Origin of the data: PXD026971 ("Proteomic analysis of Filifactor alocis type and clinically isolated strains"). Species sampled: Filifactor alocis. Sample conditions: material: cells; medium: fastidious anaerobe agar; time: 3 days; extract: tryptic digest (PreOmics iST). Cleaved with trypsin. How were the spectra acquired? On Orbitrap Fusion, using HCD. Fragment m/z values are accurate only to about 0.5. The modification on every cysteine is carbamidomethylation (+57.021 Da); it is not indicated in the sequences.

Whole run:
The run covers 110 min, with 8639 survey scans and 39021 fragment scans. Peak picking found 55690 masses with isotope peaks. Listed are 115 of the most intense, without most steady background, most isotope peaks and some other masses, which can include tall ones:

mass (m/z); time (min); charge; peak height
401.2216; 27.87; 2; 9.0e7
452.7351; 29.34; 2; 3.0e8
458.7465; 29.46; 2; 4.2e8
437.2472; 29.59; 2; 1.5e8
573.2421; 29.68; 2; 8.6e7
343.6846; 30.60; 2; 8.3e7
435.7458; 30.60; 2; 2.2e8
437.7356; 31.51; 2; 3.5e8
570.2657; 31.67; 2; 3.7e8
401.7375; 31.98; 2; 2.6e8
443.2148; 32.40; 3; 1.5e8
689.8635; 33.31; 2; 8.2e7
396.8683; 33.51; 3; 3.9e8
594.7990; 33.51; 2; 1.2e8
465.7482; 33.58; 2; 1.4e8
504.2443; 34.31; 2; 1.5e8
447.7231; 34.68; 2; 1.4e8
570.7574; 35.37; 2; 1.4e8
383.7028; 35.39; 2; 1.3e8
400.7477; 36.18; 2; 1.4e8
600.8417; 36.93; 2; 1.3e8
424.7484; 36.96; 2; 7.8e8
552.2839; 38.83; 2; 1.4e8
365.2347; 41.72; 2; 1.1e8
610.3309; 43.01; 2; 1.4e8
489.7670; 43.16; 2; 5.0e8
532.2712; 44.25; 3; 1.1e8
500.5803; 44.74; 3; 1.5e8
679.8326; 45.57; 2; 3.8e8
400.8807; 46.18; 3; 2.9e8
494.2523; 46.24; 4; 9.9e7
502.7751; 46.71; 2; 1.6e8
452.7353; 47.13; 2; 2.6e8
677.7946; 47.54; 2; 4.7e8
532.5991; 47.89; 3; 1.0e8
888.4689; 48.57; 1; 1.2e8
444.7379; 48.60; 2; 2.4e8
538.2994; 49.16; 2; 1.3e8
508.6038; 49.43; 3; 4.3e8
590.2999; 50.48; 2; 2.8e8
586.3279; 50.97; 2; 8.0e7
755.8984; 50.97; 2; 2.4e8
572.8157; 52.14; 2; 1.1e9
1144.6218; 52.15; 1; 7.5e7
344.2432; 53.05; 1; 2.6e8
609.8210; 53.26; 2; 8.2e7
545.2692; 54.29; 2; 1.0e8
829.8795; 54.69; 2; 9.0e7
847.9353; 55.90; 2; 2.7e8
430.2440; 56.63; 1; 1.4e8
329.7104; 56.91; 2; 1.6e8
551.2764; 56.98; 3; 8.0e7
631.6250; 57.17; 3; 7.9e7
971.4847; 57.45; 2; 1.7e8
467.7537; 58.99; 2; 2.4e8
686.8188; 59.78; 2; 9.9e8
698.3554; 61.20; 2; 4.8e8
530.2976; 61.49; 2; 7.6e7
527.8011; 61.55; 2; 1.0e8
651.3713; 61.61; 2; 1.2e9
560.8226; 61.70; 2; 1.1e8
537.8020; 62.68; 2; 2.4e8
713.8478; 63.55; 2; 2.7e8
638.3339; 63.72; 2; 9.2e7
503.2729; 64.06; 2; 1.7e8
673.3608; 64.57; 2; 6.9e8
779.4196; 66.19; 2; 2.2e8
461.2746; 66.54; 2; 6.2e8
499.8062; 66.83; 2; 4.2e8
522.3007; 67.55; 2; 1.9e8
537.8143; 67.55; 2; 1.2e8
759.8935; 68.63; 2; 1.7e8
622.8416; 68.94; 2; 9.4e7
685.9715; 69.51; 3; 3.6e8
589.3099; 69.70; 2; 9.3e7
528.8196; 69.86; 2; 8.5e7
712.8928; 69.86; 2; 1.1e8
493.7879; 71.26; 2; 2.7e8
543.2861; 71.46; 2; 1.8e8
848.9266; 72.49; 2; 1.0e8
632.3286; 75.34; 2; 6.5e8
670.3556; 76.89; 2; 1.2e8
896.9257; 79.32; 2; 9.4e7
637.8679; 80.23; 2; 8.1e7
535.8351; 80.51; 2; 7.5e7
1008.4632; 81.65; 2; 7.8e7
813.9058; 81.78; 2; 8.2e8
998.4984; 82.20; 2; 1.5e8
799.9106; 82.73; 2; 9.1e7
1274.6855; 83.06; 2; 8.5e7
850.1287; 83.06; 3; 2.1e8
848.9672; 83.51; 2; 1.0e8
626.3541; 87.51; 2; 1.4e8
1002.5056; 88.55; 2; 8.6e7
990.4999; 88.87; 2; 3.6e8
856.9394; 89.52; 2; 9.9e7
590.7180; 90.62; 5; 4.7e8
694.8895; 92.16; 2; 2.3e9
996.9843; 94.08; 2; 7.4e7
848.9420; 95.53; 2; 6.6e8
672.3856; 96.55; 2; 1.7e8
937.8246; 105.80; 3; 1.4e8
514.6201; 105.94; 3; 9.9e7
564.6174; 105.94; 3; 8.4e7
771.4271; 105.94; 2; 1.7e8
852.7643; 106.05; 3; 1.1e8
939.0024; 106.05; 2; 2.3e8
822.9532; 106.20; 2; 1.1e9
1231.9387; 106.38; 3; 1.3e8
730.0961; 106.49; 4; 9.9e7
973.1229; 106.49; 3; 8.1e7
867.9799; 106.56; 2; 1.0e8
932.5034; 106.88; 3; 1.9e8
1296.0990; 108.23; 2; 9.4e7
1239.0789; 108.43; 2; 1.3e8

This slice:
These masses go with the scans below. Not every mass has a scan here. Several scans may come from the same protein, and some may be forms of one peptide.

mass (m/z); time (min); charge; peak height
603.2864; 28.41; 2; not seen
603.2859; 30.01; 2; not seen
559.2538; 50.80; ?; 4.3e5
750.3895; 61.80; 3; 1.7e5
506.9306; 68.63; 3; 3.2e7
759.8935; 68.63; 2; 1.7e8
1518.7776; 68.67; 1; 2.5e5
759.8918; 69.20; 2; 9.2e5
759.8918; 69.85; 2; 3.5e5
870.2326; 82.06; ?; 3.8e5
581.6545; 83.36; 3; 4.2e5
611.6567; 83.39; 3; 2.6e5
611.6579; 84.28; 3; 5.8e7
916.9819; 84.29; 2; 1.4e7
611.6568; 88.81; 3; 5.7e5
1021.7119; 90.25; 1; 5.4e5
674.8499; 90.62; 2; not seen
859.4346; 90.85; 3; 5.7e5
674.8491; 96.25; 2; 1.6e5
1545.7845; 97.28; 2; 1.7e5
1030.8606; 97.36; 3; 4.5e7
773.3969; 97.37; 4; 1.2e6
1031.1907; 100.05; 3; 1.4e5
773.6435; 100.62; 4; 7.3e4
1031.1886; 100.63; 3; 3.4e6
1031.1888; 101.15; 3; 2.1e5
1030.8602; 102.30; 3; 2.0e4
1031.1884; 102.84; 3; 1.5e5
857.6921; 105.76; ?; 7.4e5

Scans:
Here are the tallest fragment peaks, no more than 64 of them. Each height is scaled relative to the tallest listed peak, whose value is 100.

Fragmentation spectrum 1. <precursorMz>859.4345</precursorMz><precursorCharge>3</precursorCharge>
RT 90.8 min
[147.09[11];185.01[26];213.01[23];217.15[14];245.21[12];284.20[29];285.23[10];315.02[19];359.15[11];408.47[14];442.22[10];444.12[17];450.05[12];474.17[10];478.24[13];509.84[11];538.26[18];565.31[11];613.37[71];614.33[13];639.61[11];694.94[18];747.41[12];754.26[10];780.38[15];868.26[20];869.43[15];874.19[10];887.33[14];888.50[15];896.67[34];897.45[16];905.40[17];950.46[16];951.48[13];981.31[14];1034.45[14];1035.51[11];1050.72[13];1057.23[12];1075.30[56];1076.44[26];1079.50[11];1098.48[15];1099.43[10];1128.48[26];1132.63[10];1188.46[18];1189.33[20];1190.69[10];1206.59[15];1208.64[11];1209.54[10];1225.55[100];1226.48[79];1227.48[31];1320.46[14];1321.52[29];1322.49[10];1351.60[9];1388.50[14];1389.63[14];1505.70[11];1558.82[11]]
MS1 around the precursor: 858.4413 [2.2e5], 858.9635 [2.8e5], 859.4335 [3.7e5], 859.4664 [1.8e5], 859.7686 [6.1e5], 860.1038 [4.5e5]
Fragment matches:
mz,ion
147.09,y1 +K
868.26,y7
981.31,y8 +I
1128.48,y9 +F
1225.55,y10 +P
613.37,y10++
1388.50,y11 +Y
694.94,y11++
1558.82,y13 +GL
780.38,y13++
315.02,b3 +PGC
905.40,b9
509.84,b10++ +L
1075.30,b11 +G
538.26,b11++
1188.46,b12 +L
1351.60,b13 +Y
887.33,b9-H2O
1206.59,b22-H2O++
450.05,a4
1076.44,b11 isotope
1226.48,y10 isotope
1389.63,y11 isotope
Ranking: {"PGCYPTASALGLYPFIDNHLIEK": "99%"}

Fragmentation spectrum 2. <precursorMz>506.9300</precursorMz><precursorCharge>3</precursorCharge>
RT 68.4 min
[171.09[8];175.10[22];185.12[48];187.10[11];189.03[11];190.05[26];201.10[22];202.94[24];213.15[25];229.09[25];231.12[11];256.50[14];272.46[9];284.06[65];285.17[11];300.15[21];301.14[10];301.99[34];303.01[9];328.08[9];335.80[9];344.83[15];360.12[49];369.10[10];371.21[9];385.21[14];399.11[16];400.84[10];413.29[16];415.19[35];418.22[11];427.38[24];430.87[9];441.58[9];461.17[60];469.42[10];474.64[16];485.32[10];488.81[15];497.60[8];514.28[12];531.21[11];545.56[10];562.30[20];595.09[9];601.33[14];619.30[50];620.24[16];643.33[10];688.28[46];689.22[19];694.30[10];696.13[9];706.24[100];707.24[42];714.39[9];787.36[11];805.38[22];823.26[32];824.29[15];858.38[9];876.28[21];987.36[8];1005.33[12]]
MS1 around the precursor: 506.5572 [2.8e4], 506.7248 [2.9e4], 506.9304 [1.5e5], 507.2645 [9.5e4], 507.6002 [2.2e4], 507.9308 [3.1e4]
Fragment matches:
mz,ion
175.10,y1 +R
360.12,y4 +GAG
461.17,y5 +T
231.12,y5++
562.30,y6 +T
619.30,y7 +G
706.24,y8 +S
805.38,y9 +V
1005.33,y11 +EA
202.94,b2 +DS
301.99,b3 +V
415.19,b4 +I
514.28,b5 +V
643.33,b6 +E
714.39,b7 +A
284.06,b3-H2O
620.24,y7 isotope
707.24,y8 isotope
Ranking: {"DSVIVEAVSGTTGAGR": "99%"}

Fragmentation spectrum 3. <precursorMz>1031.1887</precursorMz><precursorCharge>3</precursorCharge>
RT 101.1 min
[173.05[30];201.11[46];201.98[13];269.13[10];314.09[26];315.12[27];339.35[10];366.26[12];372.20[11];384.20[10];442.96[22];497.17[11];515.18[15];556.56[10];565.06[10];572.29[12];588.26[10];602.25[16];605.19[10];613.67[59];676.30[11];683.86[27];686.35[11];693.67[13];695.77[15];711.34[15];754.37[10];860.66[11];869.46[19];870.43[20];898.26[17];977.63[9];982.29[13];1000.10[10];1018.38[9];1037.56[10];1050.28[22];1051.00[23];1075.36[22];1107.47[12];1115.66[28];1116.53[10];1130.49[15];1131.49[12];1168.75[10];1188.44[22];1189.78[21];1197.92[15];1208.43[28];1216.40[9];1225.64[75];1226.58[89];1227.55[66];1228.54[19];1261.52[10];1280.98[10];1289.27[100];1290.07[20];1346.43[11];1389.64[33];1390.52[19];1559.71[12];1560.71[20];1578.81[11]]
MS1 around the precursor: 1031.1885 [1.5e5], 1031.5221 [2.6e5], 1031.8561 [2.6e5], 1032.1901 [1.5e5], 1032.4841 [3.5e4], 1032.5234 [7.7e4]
Fragment matches:
mz,ion
754.37,y6
869.46,y7 +D
1226.58,y10 +PFI
613.67,y10++
1389.64,y11 +Y
1559.71,y13 +GL
1051.00,y19++
1289.27,y23++
1346.43,y24++ +N
201.11,b2 +SL
314.09,b3 +I
515.18,b5 +SN
1261.52,b12
372.20,y3-NH3
173.05,a2
497.17,b5-H2O or b9++
1227.55,y10 isotope
1390.52,y11 isotope
Ranking: {"SLISNPGCYPTASALGLYPFIDN[+0.9840]HLIEK": "80%", "anything else": "20%"}

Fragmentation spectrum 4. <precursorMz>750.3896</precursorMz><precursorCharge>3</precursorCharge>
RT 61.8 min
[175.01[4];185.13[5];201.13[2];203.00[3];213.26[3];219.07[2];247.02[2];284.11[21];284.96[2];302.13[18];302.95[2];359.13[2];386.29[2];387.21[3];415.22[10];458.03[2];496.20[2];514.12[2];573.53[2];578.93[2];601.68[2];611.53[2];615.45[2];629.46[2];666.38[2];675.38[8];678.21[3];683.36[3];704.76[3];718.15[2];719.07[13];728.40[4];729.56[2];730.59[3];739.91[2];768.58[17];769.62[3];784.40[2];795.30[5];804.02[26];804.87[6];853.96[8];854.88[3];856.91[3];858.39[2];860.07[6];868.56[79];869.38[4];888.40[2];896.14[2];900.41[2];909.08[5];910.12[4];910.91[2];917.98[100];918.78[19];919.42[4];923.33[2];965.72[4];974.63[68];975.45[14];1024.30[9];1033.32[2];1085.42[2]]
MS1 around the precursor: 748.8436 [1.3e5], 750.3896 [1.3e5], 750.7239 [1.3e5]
Relative to scan 2, this peptide measures about 730.38 Da heavier. The peaks in common include that scan's b2, b3 and b4.
Fragment matches:
mz,ion
675.38,y13++
719.07,y14++ +S
768.58,y15++ +V
804.02,y16++ +A
868.56,y17++ +E
917.98,y18++ +V
974.63,y19++ +I
1024.30,y20++ +V
203.00,b2 +DS
302.13,b3 +V
415.22,b4 +I
900.41,b9
185.13,b2-H2O
284.11,b3-H2O
175.01,a2
Ranking: {"DSVIVEAVSGTTGAGRRPDFSK": "90%"}

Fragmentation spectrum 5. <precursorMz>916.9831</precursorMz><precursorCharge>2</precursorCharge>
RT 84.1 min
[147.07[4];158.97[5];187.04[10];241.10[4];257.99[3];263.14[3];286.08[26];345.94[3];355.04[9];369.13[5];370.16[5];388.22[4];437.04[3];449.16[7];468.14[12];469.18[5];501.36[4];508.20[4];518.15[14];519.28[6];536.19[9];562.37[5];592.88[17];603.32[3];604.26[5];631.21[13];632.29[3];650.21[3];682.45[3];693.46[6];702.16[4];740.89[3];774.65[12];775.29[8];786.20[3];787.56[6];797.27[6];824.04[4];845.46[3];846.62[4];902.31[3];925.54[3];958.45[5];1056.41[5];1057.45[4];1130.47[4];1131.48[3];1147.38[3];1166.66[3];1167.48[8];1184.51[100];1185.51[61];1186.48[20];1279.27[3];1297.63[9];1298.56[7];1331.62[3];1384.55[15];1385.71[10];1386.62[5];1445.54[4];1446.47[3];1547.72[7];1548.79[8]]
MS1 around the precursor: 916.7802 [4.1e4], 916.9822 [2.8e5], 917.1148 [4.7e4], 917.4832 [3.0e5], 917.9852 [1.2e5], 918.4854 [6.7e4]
Fragment matches:
mz,ion
147.07,y1 +K
388.22,y3 +QI
845.46,y6 +WRD
958.45,y7 +I
1184.51,y9 +PE
592.88,y9++
1297.63,y10 +I
1384.55,y11 +S
1547.72,y12 +Y
774.65,y12++
824.04,y13++ +V
187.04,b2 +DA
286.08,b3 +V
449.16,b4 +Y
536.19,b5 +S
1445.54,b12
1166.66,y9-H2O
1167.48,y9-NH3
518.15,b5-H2O
631.21,b6-H2O
257.99,a3
508.20,a5
519.28,b5-H2O isotope
632.29,b6-H2O isotope
1185.51,y9 isotope
1298.56,y10 isotope
1385.71,y11 isotope
1446.47,b12 isotope
1548.79,y12 isotope
Ranking: {"DAVYSIPEIWRDQIK": "99%"}

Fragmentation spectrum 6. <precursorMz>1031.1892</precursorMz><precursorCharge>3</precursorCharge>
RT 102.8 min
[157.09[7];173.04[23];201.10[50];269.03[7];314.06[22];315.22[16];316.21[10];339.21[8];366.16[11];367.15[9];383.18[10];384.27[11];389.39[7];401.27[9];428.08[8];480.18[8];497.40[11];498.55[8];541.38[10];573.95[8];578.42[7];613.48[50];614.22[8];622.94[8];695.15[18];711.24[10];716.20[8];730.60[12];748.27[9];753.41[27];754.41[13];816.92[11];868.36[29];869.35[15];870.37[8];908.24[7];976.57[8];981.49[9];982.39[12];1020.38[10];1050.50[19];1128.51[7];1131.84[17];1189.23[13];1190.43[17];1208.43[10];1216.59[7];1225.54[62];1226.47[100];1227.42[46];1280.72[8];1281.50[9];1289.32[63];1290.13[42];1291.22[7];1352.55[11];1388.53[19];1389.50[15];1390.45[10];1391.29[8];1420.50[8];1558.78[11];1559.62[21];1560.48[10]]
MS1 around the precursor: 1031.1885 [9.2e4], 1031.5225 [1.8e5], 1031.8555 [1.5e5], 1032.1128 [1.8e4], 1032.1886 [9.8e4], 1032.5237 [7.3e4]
Fragment matches:
mz,ion
982.39,y8
1226.47,y10 +PF
613.48,y10++
1559.62,y13 +GLY
1050.50,y19++
1131.84,y20++ +Y
1289.32,y23++ +PGC
201.10,b2 +SL
314.06,b3 +I
401.27,b4 +S
1190.43,b11
1352.55,b25++
1208.43,y10-H2O
383.18,b4-H2O
173.04,a2
1227.42,y10 isotope
1560.48,y13 isotope
Ranking: {"SLISNPGCYPTASALGLYPFIDN[+0.9840]HLIEK": "30%", "anything else": "70%"}

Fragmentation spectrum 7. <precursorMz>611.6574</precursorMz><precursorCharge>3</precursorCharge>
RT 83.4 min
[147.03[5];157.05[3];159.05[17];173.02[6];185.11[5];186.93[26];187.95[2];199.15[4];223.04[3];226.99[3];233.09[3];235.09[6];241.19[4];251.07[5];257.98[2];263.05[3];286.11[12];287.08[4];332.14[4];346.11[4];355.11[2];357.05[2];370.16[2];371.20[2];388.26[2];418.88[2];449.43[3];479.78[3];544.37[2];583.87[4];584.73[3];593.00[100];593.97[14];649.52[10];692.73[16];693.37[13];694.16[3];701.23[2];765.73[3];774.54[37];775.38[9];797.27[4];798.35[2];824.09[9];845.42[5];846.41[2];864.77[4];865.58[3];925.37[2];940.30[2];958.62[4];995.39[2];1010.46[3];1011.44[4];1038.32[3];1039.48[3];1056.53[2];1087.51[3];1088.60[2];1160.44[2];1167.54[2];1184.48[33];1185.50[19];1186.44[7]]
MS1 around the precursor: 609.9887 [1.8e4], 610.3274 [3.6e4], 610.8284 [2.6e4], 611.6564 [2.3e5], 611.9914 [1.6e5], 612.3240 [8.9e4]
The same neutral mass as scan 5, at another charge. Shared peaks include scan 5's y1, y3, y6, y7, y9, y9++, y12++ and y13++.
Fragment matches:
mz,ion
147.03,y1 +K
388.26,y3 +QI
845.42,y6 +WRD
958.62,y7 +I
479.78,y7++
1087.51,y8 +E
544.37,y8++
1184.48,y9 +P
593.00,y9++
649.52,y10++ +I
692.73,y11++ +S
774.54,y12++ +Y
824.09,y13++ +V
186.93,b2 +DA
286.11,b3 +V
371.20,y3-NH3
159.05,imm W
846.41,y6 isotope
1088.60,y8 isotope
1185.50,y9 isotope
Ranking: {"DAVYSIPEIWRDQIK": "99%"}

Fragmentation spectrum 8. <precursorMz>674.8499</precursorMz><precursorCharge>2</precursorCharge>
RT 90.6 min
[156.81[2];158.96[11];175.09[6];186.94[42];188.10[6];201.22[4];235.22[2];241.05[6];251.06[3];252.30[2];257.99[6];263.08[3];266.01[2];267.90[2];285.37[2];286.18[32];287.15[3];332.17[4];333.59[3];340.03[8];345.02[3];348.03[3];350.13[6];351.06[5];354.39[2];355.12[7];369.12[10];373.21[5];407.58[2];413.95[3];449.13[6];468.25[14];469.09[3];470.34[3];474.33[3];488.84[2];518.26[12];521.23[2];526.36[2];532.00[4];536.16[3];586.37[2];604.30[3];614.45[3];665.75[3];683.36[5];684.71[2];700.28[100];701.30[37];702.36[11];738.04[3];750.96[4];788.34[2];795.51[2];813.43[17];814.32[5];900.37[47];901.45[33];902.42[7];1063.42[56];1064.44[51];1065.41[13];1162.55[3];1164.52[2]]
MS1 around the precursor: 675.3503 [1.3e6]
Relative to scan 7, the neutral mass is about 484.27 Da lighter. Recurring here: that scan's b2 and b3. Shifted by that mass: that scan's y7 to 474.33 (y3 here), y9 to 700.28 (y5 here).
Fragment matches:
mz,ion
175.09,y1 +R
474.33,y3 +IW
700.28,y5 +PE
813.43,y6 +I
900.37,y7 +S
1063.42,y8 +Y
1162.55,y9 +V
186.94,b2 +DA
286.18,b3 +V
449.13,b4 +Y
536.16,b5 +S
683.36,y5-NH3
518.26,b5-H2O
257.99,a3
665.75,parent-H2O++
701.30,y5 isotope
814.32,y6 isotope
901.45,y7 isotope
Ranking: {"DAVYSIPEIWR": "99%"}

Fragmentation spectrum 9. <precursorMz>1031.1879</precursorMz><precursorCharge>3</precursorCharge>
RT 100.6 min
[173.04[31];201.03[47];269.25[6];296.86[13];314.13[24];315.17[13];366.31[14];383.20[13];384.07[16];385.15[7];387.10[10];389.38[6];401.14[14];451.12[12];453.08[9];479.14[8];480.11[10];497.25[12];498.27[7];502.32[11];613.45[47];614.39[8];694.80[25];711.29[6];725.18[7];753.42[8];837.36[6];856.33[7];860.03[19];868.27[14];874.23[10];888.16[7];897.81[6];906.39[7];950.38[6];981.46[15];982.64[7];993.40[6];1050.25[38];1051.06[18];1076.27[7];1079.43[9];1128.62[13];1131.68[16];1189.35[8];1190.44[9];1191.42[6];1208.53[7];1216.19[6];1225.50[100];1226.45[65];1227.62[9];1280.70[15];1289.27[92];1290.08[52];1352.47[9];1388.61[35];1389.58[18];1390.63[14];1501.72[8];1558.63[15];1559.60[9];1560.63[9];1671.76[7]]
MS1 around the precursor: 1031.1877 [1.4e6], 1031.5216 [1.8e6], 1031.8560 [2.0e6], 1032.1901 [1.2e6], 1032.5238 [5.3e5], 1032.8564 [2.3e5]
Fragment matches: none
Ranking: no peptide assigned

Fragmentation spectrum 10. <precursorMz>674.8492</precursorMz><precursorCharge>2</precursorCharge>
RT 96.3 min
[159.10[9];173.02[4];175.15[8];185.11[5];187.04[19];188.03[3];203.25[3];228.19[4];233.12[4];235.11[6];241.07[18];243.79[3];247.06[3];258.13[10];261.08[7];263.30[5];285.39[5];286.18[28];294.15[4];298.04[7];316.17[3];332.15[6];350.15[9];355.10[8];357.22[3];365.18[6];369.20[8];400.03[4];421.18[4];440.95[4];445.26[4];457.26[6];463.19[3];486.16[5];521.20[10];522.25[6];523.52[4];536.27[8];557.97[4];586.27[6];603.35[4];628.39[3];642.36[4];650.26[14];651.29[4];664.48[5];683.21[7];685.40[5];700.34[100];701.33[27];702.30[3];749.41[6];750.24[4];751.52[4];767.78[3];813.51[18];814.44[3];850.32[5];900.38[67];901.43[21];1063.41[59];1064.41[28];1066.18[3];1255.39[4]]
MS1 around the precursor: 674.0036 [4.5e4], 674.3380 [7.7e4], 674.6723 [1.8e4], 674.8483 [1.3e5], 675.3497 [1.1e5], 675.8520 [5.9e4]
Same precursor as scan 8, but 6 min later. The peaks in common include that scan's b2, b3, b5, y1, y5, y6, y7 and y8.
Fragment matches:
mz,ion
175.15,y1 +R
603.35,y4 +EIW
700.34,y5 +P
813.51,y6 +I
900.38,y7 +S
1063.41,y8 +Y
187.04,b2 +DA
286.18,b3 +V
536.27,b5 +YS
457.26,y3-NH3
586.27,y4-NH3
258.13,a3
421.18,a4
701.33,y5 isotope
814.44,y6 isotope
901.43,y7 isotope
1064.41,y8 isotope
Ranking: {"DAVYSIPEIWR": "99%"}

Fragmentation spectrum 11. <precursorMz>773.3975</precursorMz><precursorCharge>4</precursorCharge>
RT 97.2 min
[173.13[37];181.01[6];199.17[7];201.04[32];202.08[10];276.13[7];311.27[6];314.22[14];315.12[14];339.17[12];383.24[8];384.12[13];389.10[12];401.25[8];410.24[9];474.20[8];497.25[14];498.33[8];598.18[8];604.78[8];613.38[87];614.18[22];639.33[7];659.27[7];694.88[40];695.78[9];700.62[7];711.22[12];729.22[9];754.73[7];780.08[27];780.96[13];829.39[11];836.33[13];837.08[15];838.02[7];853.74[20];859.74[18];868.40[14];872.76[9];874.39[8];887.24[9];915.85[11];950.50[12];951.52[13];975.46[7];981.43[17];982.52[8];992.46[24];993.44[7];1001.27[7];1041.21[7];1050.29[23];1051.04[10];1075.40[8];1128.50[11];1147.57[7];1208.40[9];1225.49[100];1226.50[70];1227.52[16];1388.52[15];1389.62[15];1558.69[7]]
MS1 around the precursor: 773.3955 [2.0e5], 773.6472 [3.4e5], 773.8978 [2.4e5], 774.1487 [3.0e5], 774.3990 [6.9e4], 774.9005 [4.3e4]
Relative to scan 1, this peptide measures about 514.28 Da heavier. Shared peaks include that scan's y8, y9, y10, y10++, y11, y11++, y13 and y13++. Shifted by that mass: scan 1's b3 to 829.39 (b8 here).
Fragment matches:
mz,ion
276.13,y2 +EK
389.10,y3 +I
639.33,y5 +HL
868.40,y7 +DN
981.43,y8 +I
1128.50,y9 +F
1225.49,y10 +P
613.38,y10++
1388.52,y11 +Y
694.88,y11++
1558.69,y13 +GL
780.08,y13++
836.33,y14++ +L
915.85,y16++ +SA
1001.27,y18++ +TA
1050.29,y19++ +P
700.62,y19+++
754.73,y20+++ +Y
859.74,y23+++ +PGC
1389.62,y25++ +SN
201.04,b2 +SL
314.22,b3 +I
401.25,b4 +S
829.39,b8
992.46,b9 +Y
1041.21,y19-H2O++
383.24,b4-H2O
497.25,b5-H2O
975.46,b9-NH3
173.13,a2
982.52,y8 isotope
993.44,b9 isotope
Ranking: {"SLISNPGCYPTASALGLYPFIDNHLIEK": "99%"}

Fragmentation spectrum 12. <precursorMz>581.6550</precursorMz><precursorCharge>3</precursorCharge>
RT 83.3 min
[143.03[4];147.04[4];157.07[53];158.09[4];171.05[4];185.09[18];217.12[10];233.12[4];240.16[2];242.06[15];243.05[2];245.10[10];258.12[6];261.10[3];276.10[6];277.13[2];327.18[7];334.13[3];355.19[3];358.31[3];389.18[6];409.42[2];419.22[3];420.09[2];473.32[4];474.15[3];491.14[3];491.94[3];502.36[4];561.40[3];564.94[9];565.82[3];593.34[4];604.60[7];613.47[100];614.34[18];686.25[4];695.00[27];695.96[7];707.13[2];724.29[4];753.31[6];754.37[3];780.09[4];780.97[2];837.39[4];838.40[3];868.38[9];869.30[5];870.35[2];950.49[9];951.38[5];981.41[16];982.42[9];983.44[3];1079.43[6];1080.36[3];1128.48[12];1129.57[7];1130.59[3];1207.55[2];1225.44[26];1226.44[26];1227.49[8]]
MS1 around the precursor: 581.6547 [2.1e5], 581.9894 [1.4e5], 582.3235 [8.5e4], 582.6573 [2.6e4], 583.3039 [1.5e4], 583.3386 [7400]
Relative to scan 1, the neutral mass is about 833.34 Da lighter. Shared peaks include that scan's y1, y7, y8, y9, y10, y10++ and y11++. Moved by the same mass: that scan's b11 to 242.06 (b3 here), b12 to 355.19 (b4 here).
Fragment matches:
mz,ion
147.04,y1 +K
276.10,y2 +E
389.18,y3 +I
502.36,y4 +L
753.31,y6 +NH
868.38,y7 +D
981.41,y8 +I
491.14,y8++
1128.48,y9 +F
564.94,y9++
1225.44,y10 +P
613.47,y10++
695.00,y11++ +Y
185.09,b2 +AL
242.06,b3 +G
355.19,b4 +L
258.12,y2-H2O
1207.55,y10-H2O
157.07,a2
327.18,a4
754.37,y6 isotope
869.30,y7 isotope
982.42,y8 isotope
1129.57,y9 isotope
Ranking: {"ALGLYPFIDNHLIEK": "99%"}

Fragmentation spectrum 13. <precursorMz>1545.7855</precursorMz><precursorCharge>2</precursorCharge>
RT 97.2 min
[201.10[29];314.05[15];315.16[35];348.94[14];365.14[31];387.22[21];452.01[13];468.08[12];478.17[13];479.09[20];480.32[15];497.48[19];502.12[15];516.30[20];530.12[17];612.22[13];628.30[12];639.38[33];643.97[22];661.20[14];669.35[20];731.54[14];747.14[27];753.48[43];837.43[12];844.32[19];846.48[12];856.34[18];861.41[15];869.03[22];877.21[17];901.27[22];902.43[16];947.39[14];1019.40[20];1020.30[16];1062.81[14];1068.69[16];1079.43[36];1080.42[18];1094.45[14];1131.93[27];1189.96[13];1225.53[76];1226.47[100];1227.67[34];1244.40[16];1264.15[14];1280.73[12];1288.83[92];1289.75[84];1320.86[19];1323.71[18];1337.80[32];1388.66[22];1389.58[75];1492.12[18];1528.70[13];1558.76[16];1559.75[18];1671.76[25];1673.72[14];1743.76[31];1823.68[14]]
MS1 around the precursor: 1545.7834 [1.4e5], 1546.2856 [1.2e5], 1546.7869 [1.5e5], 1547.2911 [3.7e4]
The same neutral mass as scan 11, in a different charge state and at about the same time. The peaks in common include that scan's b2, b3, y5, y10, y11, y13 and y25++.
Fragment matches:
mz,ion
639.38,y5
753.48,y6 +N
1225.53,y10
1388.66,y11 +Y
1558.76,y13 +GL
1671.76,y14 +L
1288.83,y23++
1389.58,y25++ +SN
201.10,b2 +SL
314.05,b3 +I
612.22,b6 +SNP
669.35,b7 +G
1244.40,b12-NH3
1559.75,y13 isotope
Ranking: {"SLISNPGCYPTASALGLYPFIDNHLIEK": "90%"}

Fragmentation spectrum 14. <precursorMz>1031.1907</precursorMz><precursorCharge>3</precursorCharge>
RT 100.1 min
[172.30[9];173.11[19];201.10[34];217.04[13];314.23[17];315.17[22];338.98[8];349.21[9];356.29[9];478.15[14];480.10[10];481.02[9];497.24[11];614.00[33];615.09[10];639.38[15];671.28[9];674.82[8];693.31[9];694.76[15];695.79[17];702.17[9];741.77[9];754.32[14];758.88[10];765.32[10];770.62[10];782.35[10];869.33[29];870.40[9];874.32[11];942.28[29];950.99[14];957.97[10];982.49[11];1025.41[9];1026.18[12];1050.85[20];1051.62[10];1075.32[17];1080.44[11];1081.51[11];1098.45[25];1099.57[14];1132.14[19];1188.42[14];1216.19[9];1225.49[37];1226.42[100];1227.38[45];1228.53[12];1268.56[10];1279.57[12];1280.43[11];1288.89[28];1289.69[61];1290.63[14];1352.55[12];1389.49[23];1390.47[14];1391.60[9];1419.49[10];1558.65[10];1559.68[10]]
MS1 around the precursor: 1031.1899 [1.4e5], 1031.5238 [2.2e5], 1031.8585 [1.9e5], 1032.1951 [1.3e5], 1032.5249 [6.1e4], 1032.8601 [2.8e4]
Relative to scan 11, the neutral mass is about 0.99 Da heavier. The peaks in common include scan 11's b2, b3 and y5.
Fragment matches:
mz,ion
639.38,y5
754.32,y6 +N[+0.9840]
869.33,y7 +D
982.49,y8 +I
1226.42,y10 +PF
614.00,y10++
1050.85,y19++
1132.14,y20++ +Y
201.10,b2 +SL
314.23,b3 +I
1419.49,b14
1352.55,b25++
497.24,b5-H2O
173.11,a2
1389.49,y11 or y25++
1025.41,parent-H2O+++
870.40,y7 isotope
1227.38,y10 isotope
Ranking: {"SLISNPGCYPTASALGLYPFIDN[+0.9840]HLIEK": "95%"}

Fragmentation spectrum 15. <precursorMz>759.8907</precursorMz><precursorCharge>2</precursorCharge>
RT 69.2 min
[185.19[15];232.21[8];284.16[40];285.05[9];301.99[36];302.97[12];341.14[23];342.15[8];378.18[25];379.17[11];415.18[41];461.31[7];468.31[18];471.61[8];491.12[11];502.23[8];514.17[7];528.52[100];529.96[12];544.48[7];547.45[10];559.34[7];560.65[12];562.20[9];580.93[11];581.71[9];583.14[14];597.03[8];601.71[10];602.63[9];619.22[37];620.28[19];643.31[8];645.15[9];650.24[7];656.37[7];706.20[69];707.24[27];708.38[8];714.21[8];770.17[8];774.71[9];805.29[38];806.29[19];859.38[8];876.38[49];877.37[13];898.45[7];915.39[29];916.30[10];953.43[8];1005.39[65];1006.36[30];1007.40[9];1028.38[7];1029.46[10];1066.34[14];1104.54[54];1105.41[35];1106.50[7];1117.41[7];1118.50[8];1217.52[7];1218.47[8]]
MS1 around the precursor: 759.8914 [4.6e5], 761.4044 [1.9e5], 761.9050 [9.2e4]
Same neutral mass as scan 2, at another charge. Shared peaks include that scan's b6, b7, y5, y6, y7, y8, y9 and y11.
Fragment matches:
mz,ion
461.31,y5
562.20,y6 +T
619.22,y7 +G
706.20,y8 +S
805.29,y9 +V
876.38,y10 +A
1005.39,y11 +E
1104.54,y12 +V
1217.52,y13 +I
301.99,b3 +DSV
415.18,b4 +I
514.17,b5 +V
643.31,b6 +E
714.21,b7 +A
859.38,y10-NH3
620.28,y7 isotope
707.24,y8 isotope
806.29,y9 isotope
877.37,y10 isotope
1006.36,y11 isotope
1105.41,y12 isotope
Ranking: {"DSVIVEAVSGTTGAGR": "99%"}

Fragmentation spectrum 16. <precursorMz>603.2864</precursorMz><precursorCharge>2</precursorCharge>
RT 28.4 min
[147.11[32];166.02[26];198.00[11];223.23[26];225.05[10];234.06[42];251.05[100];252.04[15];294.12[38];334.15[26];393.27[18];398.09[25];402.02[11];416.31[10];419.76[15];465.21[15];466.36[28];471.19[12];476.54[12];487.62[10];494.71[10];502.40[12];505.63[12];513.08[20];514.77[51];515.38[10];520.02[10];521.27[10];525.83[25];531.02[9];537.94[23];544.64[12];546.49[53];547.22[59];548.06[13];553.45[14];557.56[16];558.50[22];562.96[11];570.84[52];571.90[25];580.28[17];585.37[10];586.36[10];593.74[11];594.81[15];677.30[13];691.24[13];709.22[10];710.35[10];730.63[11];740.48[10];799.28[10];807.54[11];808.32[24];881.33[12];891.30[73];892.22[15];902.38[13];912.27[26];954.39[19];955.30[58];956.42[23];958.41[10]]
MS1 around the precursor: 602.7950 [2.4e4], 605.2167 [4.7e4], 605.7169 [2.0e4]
Fragment matches:
mz,ion
147.11,y1 +K
294.12,y2 +F
465.21,y4 +GN
580.28,y5 +D
709.22,y6 +Q[+0.9840]
808.32,y7 +V
955.30,y8 +M[+15.9949]
547.22,y9++ +H
251.05,b2 +LH
398.09,b3 +M[+15.9949]
912.27,b8
691.24,y6-H2O
956.42,y8 isotope
Ranking: {"LHM[+15.9949]VQ[+0.9840]DGNFK": "95%"}

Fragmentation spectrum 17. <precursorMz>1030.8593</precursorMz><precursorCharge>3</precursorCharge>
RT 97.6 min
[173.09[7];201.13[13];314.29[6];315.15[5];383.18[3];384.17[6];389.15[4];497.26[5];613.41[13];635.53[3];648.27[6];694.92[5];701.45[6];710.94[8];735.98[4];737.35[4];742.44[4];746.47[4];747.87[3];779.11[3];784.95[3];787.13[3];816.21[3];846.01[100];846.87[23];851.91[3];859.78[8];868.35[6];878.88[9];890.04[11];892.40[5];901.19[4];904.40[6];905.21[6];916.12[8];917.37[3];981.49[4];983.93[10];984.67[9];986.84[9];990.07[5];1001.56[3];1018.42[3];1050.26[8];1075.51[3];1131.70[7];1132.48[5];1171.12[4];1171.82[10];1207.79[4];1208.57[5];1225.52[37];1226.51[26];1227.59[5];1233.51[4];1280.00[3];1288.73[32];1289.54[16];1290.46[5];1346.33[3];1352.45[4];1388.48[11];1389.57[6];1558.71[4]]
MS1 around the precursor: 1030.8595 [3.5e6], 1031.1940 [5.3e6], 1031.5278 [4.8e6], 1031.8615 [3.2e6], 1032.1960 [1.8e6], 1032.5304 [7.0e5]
The same neutral mass as scan 13, at another charge and at about the same time. The peaks in common include that scan's b2, b3, y10, y11, y13 and y23++.
Fragment matches:
mz,ion
389.15,y3 +IEK
868.35,y7
981.49,y8 +I
1225.52,y10 +PF
613.41,y10++
1388.48,y11 +Y
1558.71,y13 +GL
1001.56,y18++
1050.26,y19++ +P
1131.70,y20++ +Y
1288.73,y23++ +PGC
201.13,b2 +SL
314.29,b3 +I
851.91,b17++
1208.57,y10-NH3
383.18,b4-H2O
497.26,b5-H2O
173.09,a2
1233.51,a12
1389.57,y11 isotope
Ranking: {"SLISNPGCYPTASALGLYPFIDNHLIEK": "90%"}

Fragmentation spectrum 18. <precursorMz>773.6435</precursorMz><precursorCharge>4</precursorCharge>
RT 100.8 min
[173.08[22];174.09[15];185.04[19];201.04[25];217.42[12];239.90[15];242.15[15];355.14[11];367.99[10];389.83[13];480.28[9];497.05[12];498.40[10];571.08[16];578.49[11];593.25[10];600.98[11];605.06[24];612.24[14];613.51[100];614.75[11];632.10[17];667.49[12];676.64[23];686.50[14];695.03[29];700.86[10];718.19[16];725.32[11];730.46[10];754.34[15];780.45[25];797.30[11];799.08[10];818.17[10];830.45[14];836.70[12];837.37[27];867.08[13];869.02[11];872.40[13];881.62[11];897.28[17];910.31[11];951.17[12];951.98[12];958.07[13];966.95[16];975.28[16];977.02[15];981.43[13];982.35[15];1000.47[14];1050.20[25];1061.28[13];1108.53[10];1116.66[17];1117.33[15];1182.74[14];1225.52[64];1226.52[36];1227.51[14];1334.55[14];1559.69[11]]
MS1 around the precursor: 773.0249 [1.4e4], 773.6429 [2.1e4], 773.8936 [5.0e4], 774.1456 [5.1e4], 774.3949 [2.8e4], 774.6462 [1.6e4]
The same neutral mass as scan 14, in a different charge state. Shared peaks include that scan's b2, y6, y8 and y10++.
Fragment matches:
mz,ion
754.34,y6
982.35,y8 +ID
613.51,y10++ +PF
1559.69,y13 +GLY
780.45,y13++
837.37,y14++ +L
872.40,y15++ +A
951.98,y17++ +AS
700.86,y19+++ +PT
201.04,b2 +SL
612.24,b6
975.28,b9-NH3
173.08,a2
Ranking: {"SLISNPGCYPTASALGLYPFIDN[+0.9840]HLIEK": "65%", "anything else": "35%"}

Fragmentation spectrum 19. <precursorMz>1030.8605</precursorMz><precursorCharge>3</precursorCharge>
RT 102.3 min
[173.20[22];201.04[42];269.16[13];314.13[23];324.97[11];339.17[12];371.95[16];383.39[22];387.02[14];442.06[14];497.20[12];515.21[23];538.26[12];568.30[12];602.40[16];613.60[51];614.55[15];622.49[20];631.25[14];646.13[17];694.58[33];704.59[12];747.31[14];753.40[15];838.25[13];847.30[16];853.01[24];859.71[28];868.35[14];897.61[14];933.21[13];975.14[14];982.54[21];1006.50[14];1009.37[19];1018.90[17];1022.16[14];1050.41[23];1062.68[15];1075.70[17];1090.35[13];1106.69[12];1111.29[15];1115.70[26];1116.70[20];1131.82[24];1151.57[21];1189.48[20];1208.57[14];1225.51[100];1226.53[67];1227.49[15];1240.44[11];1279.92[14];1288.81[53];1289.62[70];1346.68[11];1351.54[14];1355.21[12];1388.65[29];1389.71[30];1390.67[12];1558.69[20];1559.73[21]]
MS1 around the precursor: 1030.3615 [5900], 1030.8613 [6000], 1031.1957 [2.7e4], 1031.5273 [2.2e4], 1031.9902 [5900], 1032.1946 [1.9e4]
Same neutral mass as scan 11, at another charge, but 5 min later. The peaks in common include that scan's b3, y7, y10, y10++, y11, y13, y19++ and y23+++.
Fragment matches:
mz,ion
753.40,y6
868.35,y7 +D
1225.51,y10 +PFI
613.60,y10++
1388.65,y11 +Y
1558.69,y13 +GL
1050.41,y19++
1131.82,y20++ +Y
1240.44,y22++ +GC
1288.81,y23++ +P
859.71,y23+++
897.61,y24+++ +N
201.04,b2 +SL
314.13,b3 +I
515.21,b5 +SN
1351.54,b25++
1208.57,y10-NH3
497.20,b5-H2O
694.58,y19-H2O+++ or y11++
1559.73,y13 isotope
Ranking: {"SLISNPGCYPTASALGLYPFIDNHLIEK": "90%"}

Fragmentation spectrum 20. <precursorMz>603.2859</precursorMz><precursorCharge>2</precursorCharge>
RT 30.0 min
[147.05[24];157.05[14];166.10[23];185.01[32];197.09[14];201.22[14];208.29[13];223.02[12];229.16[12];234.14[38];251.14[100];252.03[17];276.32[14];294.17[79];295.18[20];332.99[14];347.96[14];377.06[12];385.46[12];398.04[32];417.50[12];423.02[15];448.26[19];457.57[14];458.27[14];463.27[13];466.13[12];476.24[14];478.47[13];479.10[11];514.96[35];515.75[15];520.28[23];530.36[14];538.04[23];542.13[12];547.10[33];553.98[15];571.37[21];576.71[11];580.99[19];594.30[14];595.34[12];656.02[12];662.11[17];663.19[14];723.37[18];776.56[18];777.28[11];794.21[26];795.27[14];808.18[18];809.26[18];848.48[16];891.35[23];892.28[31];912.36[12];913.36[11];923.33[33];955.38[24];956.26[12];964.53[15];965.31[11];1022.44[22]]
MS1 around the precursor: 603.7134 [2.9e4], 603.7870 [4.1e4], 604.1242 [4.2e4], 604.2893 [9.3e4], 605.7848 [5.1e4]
The same precursor as scan 16, but 2 min later. A modification may sit on another residue here, which would move the fragments between the two sites. Recurring here: that scan's b2, b3, b8, y1, y2, y7, y8 and y9++.
Fragment matches:
mz,ion
147.05,y1 +K
294.17,y2 +F
466.13,y4 +GN[+0.9840]
808.18,y7 +VQD
955.38,y8 +M[+15.9949]
547.10,y9++ +H
251.14,b2 +LH
398.04,b3 +M[+15.9949]
912.36,b8
479.10,b4-H2O
223.02,a2
594.30,parent-H2O++
956.26,y8 isotope
Ranking: {"LHM[+15.9949]VQDGN[+0.9840]FK": "98%"}

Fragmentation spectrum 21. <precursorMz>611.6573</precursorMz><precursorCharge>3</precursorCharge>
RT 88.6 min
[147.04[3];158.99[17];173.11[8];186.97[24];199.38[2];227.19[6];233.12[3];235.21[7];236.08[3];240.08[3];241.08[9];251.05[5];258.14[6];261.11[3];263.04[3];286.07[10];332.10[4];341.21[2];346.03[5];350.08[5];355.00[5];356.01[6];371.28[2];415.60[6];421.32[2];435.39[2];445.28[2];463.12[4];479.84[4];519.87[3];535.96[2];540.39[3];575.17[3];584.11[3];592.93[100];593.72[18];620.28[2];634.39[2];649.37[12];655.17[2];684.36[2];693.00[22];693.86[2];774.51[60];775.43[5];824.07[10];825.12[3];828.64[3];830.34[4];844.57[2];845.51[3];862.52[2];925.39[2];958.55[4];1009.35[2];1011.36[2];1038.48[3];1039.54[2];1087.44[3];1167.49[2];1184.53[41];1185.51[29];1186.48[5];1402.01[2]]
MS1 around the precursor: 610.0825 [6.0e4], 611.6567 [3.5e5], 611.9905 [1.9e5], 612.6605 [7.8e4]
The same precursor as scan 7, but 5 min later. The peaks in common include scan 7's y7, y7++, y8, y9, y9++, y11++, y12++ and y13++.
Fragment matches:
mz,ion
147.04,y1 +K
845.51,y6
958.55,y7 +I
479.84,y7++
1087.44,y8 +E
1184.53,y9 +P
592.93,y9++
693.00,y11++ +SI
774.51,y12++ +Y
824.07,y13++ +V
186.97,b2 +DA
286.07,b3 +V
258.14,a3
649.37,y10++ or b6
158.99,imm W
1185.51,y9 isotope
Ranking: {"DAVYSIPEIWRDQIK": "99%"}

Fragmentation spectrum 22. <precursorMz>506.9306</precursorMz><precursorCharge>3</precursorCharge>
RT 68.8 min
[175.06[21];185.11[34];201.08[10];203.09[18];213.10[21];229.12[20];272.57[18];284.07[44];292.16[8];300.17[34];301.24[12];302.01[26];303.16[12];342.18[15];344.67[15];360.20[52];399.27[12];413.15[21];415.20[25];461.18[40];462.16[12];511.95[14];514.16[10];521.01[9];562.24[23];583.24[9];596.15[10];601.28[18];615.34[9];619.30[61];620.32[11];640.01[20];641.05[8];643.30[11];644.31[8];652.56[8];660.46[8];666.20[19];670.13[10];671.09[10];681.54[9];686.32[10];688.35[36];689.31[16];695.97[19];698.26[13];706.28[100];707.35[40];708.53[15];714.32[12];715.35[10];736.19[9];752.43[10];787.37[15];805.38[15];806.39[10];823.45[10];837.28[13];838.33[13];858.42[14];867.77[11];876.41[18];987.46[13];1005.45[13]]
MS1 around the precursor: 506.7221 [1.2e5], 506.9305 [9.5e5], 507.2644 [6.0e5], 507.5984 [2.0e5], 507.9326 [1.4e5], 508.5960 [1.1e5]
The same precursor as scan 2 and at about the same time. Shared peaks include that scan's y1, y4, y5, y6, y7, y8, y9 and y11.
Fragment matches:
mz,ion
175.06,y1 +R
303.16,y3 +AG
360.20,y4 +G
461.18,y5 +T
562.24,y6 +T
619.30,y7 +G
706.28,y8 +S
805.38,y9 +V
876.41,y10 +A
1005.45,y11 +E
203.09,b2 +DS
302.01,b3 +V
415.20,b4 +I
514.16,b5 +V
643.30,b6 +E
714.32,b7 +A
342.18,y4-H2O
601.28,y7-H2O
185.11,b2-H2O
284.07,b3-H2O
615.34,a6
686.32,a7
462.16,y5 isotope
620.32,y7 isotope
707.35,y8 isotope
806.39,y9 isotope
Ranking: {"DSVIVEAVSGTTGAGR": "99%"}

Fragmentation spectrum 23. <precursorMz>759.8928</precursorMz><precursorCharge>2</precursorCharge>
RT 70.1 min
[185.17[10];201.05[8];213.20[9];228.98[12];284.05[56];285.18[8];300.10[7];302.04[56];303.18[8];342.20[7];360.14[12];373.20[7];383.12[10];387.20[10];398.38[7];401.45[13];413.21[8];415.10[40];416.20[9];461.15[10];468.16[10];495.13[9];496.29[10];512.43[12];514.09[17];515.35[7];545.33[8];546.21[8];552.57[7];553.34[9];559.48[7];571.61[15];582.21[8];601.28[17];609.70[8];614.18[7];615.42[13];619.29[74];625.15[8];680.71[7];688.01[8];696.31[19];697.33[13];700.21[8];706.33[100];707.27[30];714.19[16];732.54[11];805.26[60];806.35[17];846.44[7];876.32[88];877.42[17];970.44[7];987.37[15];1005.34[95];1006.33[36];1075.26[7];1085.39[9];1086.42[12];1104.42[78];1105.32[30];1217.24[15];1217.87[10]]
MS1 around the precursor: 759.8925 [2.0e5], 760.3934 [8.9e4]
Same neutral mass as scan 22, at another charge. Shared peaks include scan 22's b7, y4, y5, y7, y8, y9, y10 and y11.
Fragment matches:
mz,ion
360.14,y4
461.15,y5 +T
619.29,y7 +GT
706.33,y8 +S
805.26,y9 +V
876.32,y10 +A
1005.34,y11 +E
1104.42,y12 +V
552.57,y12++
609.70,y13++ +I
302.04,b3 +DSV
415.10,b4 +I
514.09,b5 +V
714.19,b7 +EA
342.20,y4-H2O
987.37,y11-H2O
1086.42,y12-H2O
284.05,b3-H2O
496.29,b5-H2O
625.15,b6-H2O
696.31,b7-H2O
416.20,b4 isotope
707.27,y8 isotope
806.35,y9 isotope
877.42,y10 isotope
1006.33,y11 isotope
1105.32,y12 isotope
Ranking: {"DSVIVEAVSGTTGAGR": "99%"}

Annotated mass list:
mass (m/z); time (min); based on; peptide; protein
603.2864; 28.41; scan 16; LHM[+15.9949]VQ[+0.9840]DGNFK; argC
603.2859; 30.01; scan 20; LHM[+15.9949]VQDGN[+0.9840]FK; argC
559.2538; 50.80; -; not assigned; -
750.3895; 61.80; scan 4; DSVIVEAVSGTTGAGRRPDFSK; argC
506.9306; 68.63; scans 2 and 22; DSVIVEAVSGTTGAGR; argC
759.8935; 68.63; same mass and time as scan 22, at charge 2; DSVIVEAVSGTTGAGR; argC
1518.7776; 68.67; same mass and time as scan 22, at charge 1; DSVIVEAVSGTTGAGR; argC
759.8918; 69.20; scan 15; DSVIVEAVSGTTGAGR; argC
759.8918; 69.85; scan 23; DSVIVEAVSGTTGAGR; argC
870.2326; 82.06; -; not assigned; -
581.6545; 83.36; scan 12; ALGLYPFIDNHLIEK; argC
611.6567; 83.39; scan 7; DAVYSIPEIWRDQIK; argC
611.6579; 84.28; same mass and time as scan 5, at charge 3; DAVYSIPEIWRDQIK; argC
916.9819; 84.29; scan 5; DAVYSIPEIWRDQIK; argC
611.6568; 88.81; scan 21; DAVYSIPEIWRDQIK; argC
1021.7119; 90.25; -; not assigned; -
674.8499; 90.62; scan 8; DAVYSIPEIWR; argC
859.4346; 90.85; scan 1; PGCYPTASALGLYPFIDNHLIEK; argC
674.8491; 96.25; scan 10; DAVYSIPEIWR; argC
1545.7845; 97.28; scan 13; SLISNPGCYPTASALGLYPFIDNHLIEK; argC
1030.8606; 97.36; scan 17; SLISNPGCYPTASALGLYPFIDNHLIEK; argC
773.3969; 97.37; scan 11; SLISNPGCYPTASALGLYPFIDNHLIEK; argC
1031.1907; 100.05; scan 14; SLISNPGCYPTASALGLYPFIDN[+0.9840]HLIEK; argC
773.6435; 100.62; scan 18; SLISNPGCYPTASALGLYPFIDN[+0.9840]HLIEK (uncertain); argC, if the peptide is right
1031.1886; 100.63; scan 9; not assigned; -
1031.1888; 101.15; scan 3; SLISNPGCYPTASALGLYPFIDN[+0.9840]HLIEK (uncertain); argC, if the peptide is right
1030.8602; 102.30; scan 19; SLISNPGCYPTASALGLYPFIDNHLIEK; argC
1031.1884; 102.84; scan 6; SLISNPGCYPTASALGLYPFIDN[+0.9840]HLIEK (only a guess); argC, if the peptide is right
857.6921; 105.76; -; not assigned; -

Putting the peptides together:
- Scans 1, 2, 4, 5, 7, 8, 10, 11, 12, 13, 14, 15, 16, 17, 19, 20, 21, 22 and 23: 8 peptides of N-acetyl-gamma-glutamyl-phosphate reductase (argC, D6GTX7). These scans cover residues 129-143 and 146-205 of its 349 residues. Scans 3, 6 and 18 may belong here too.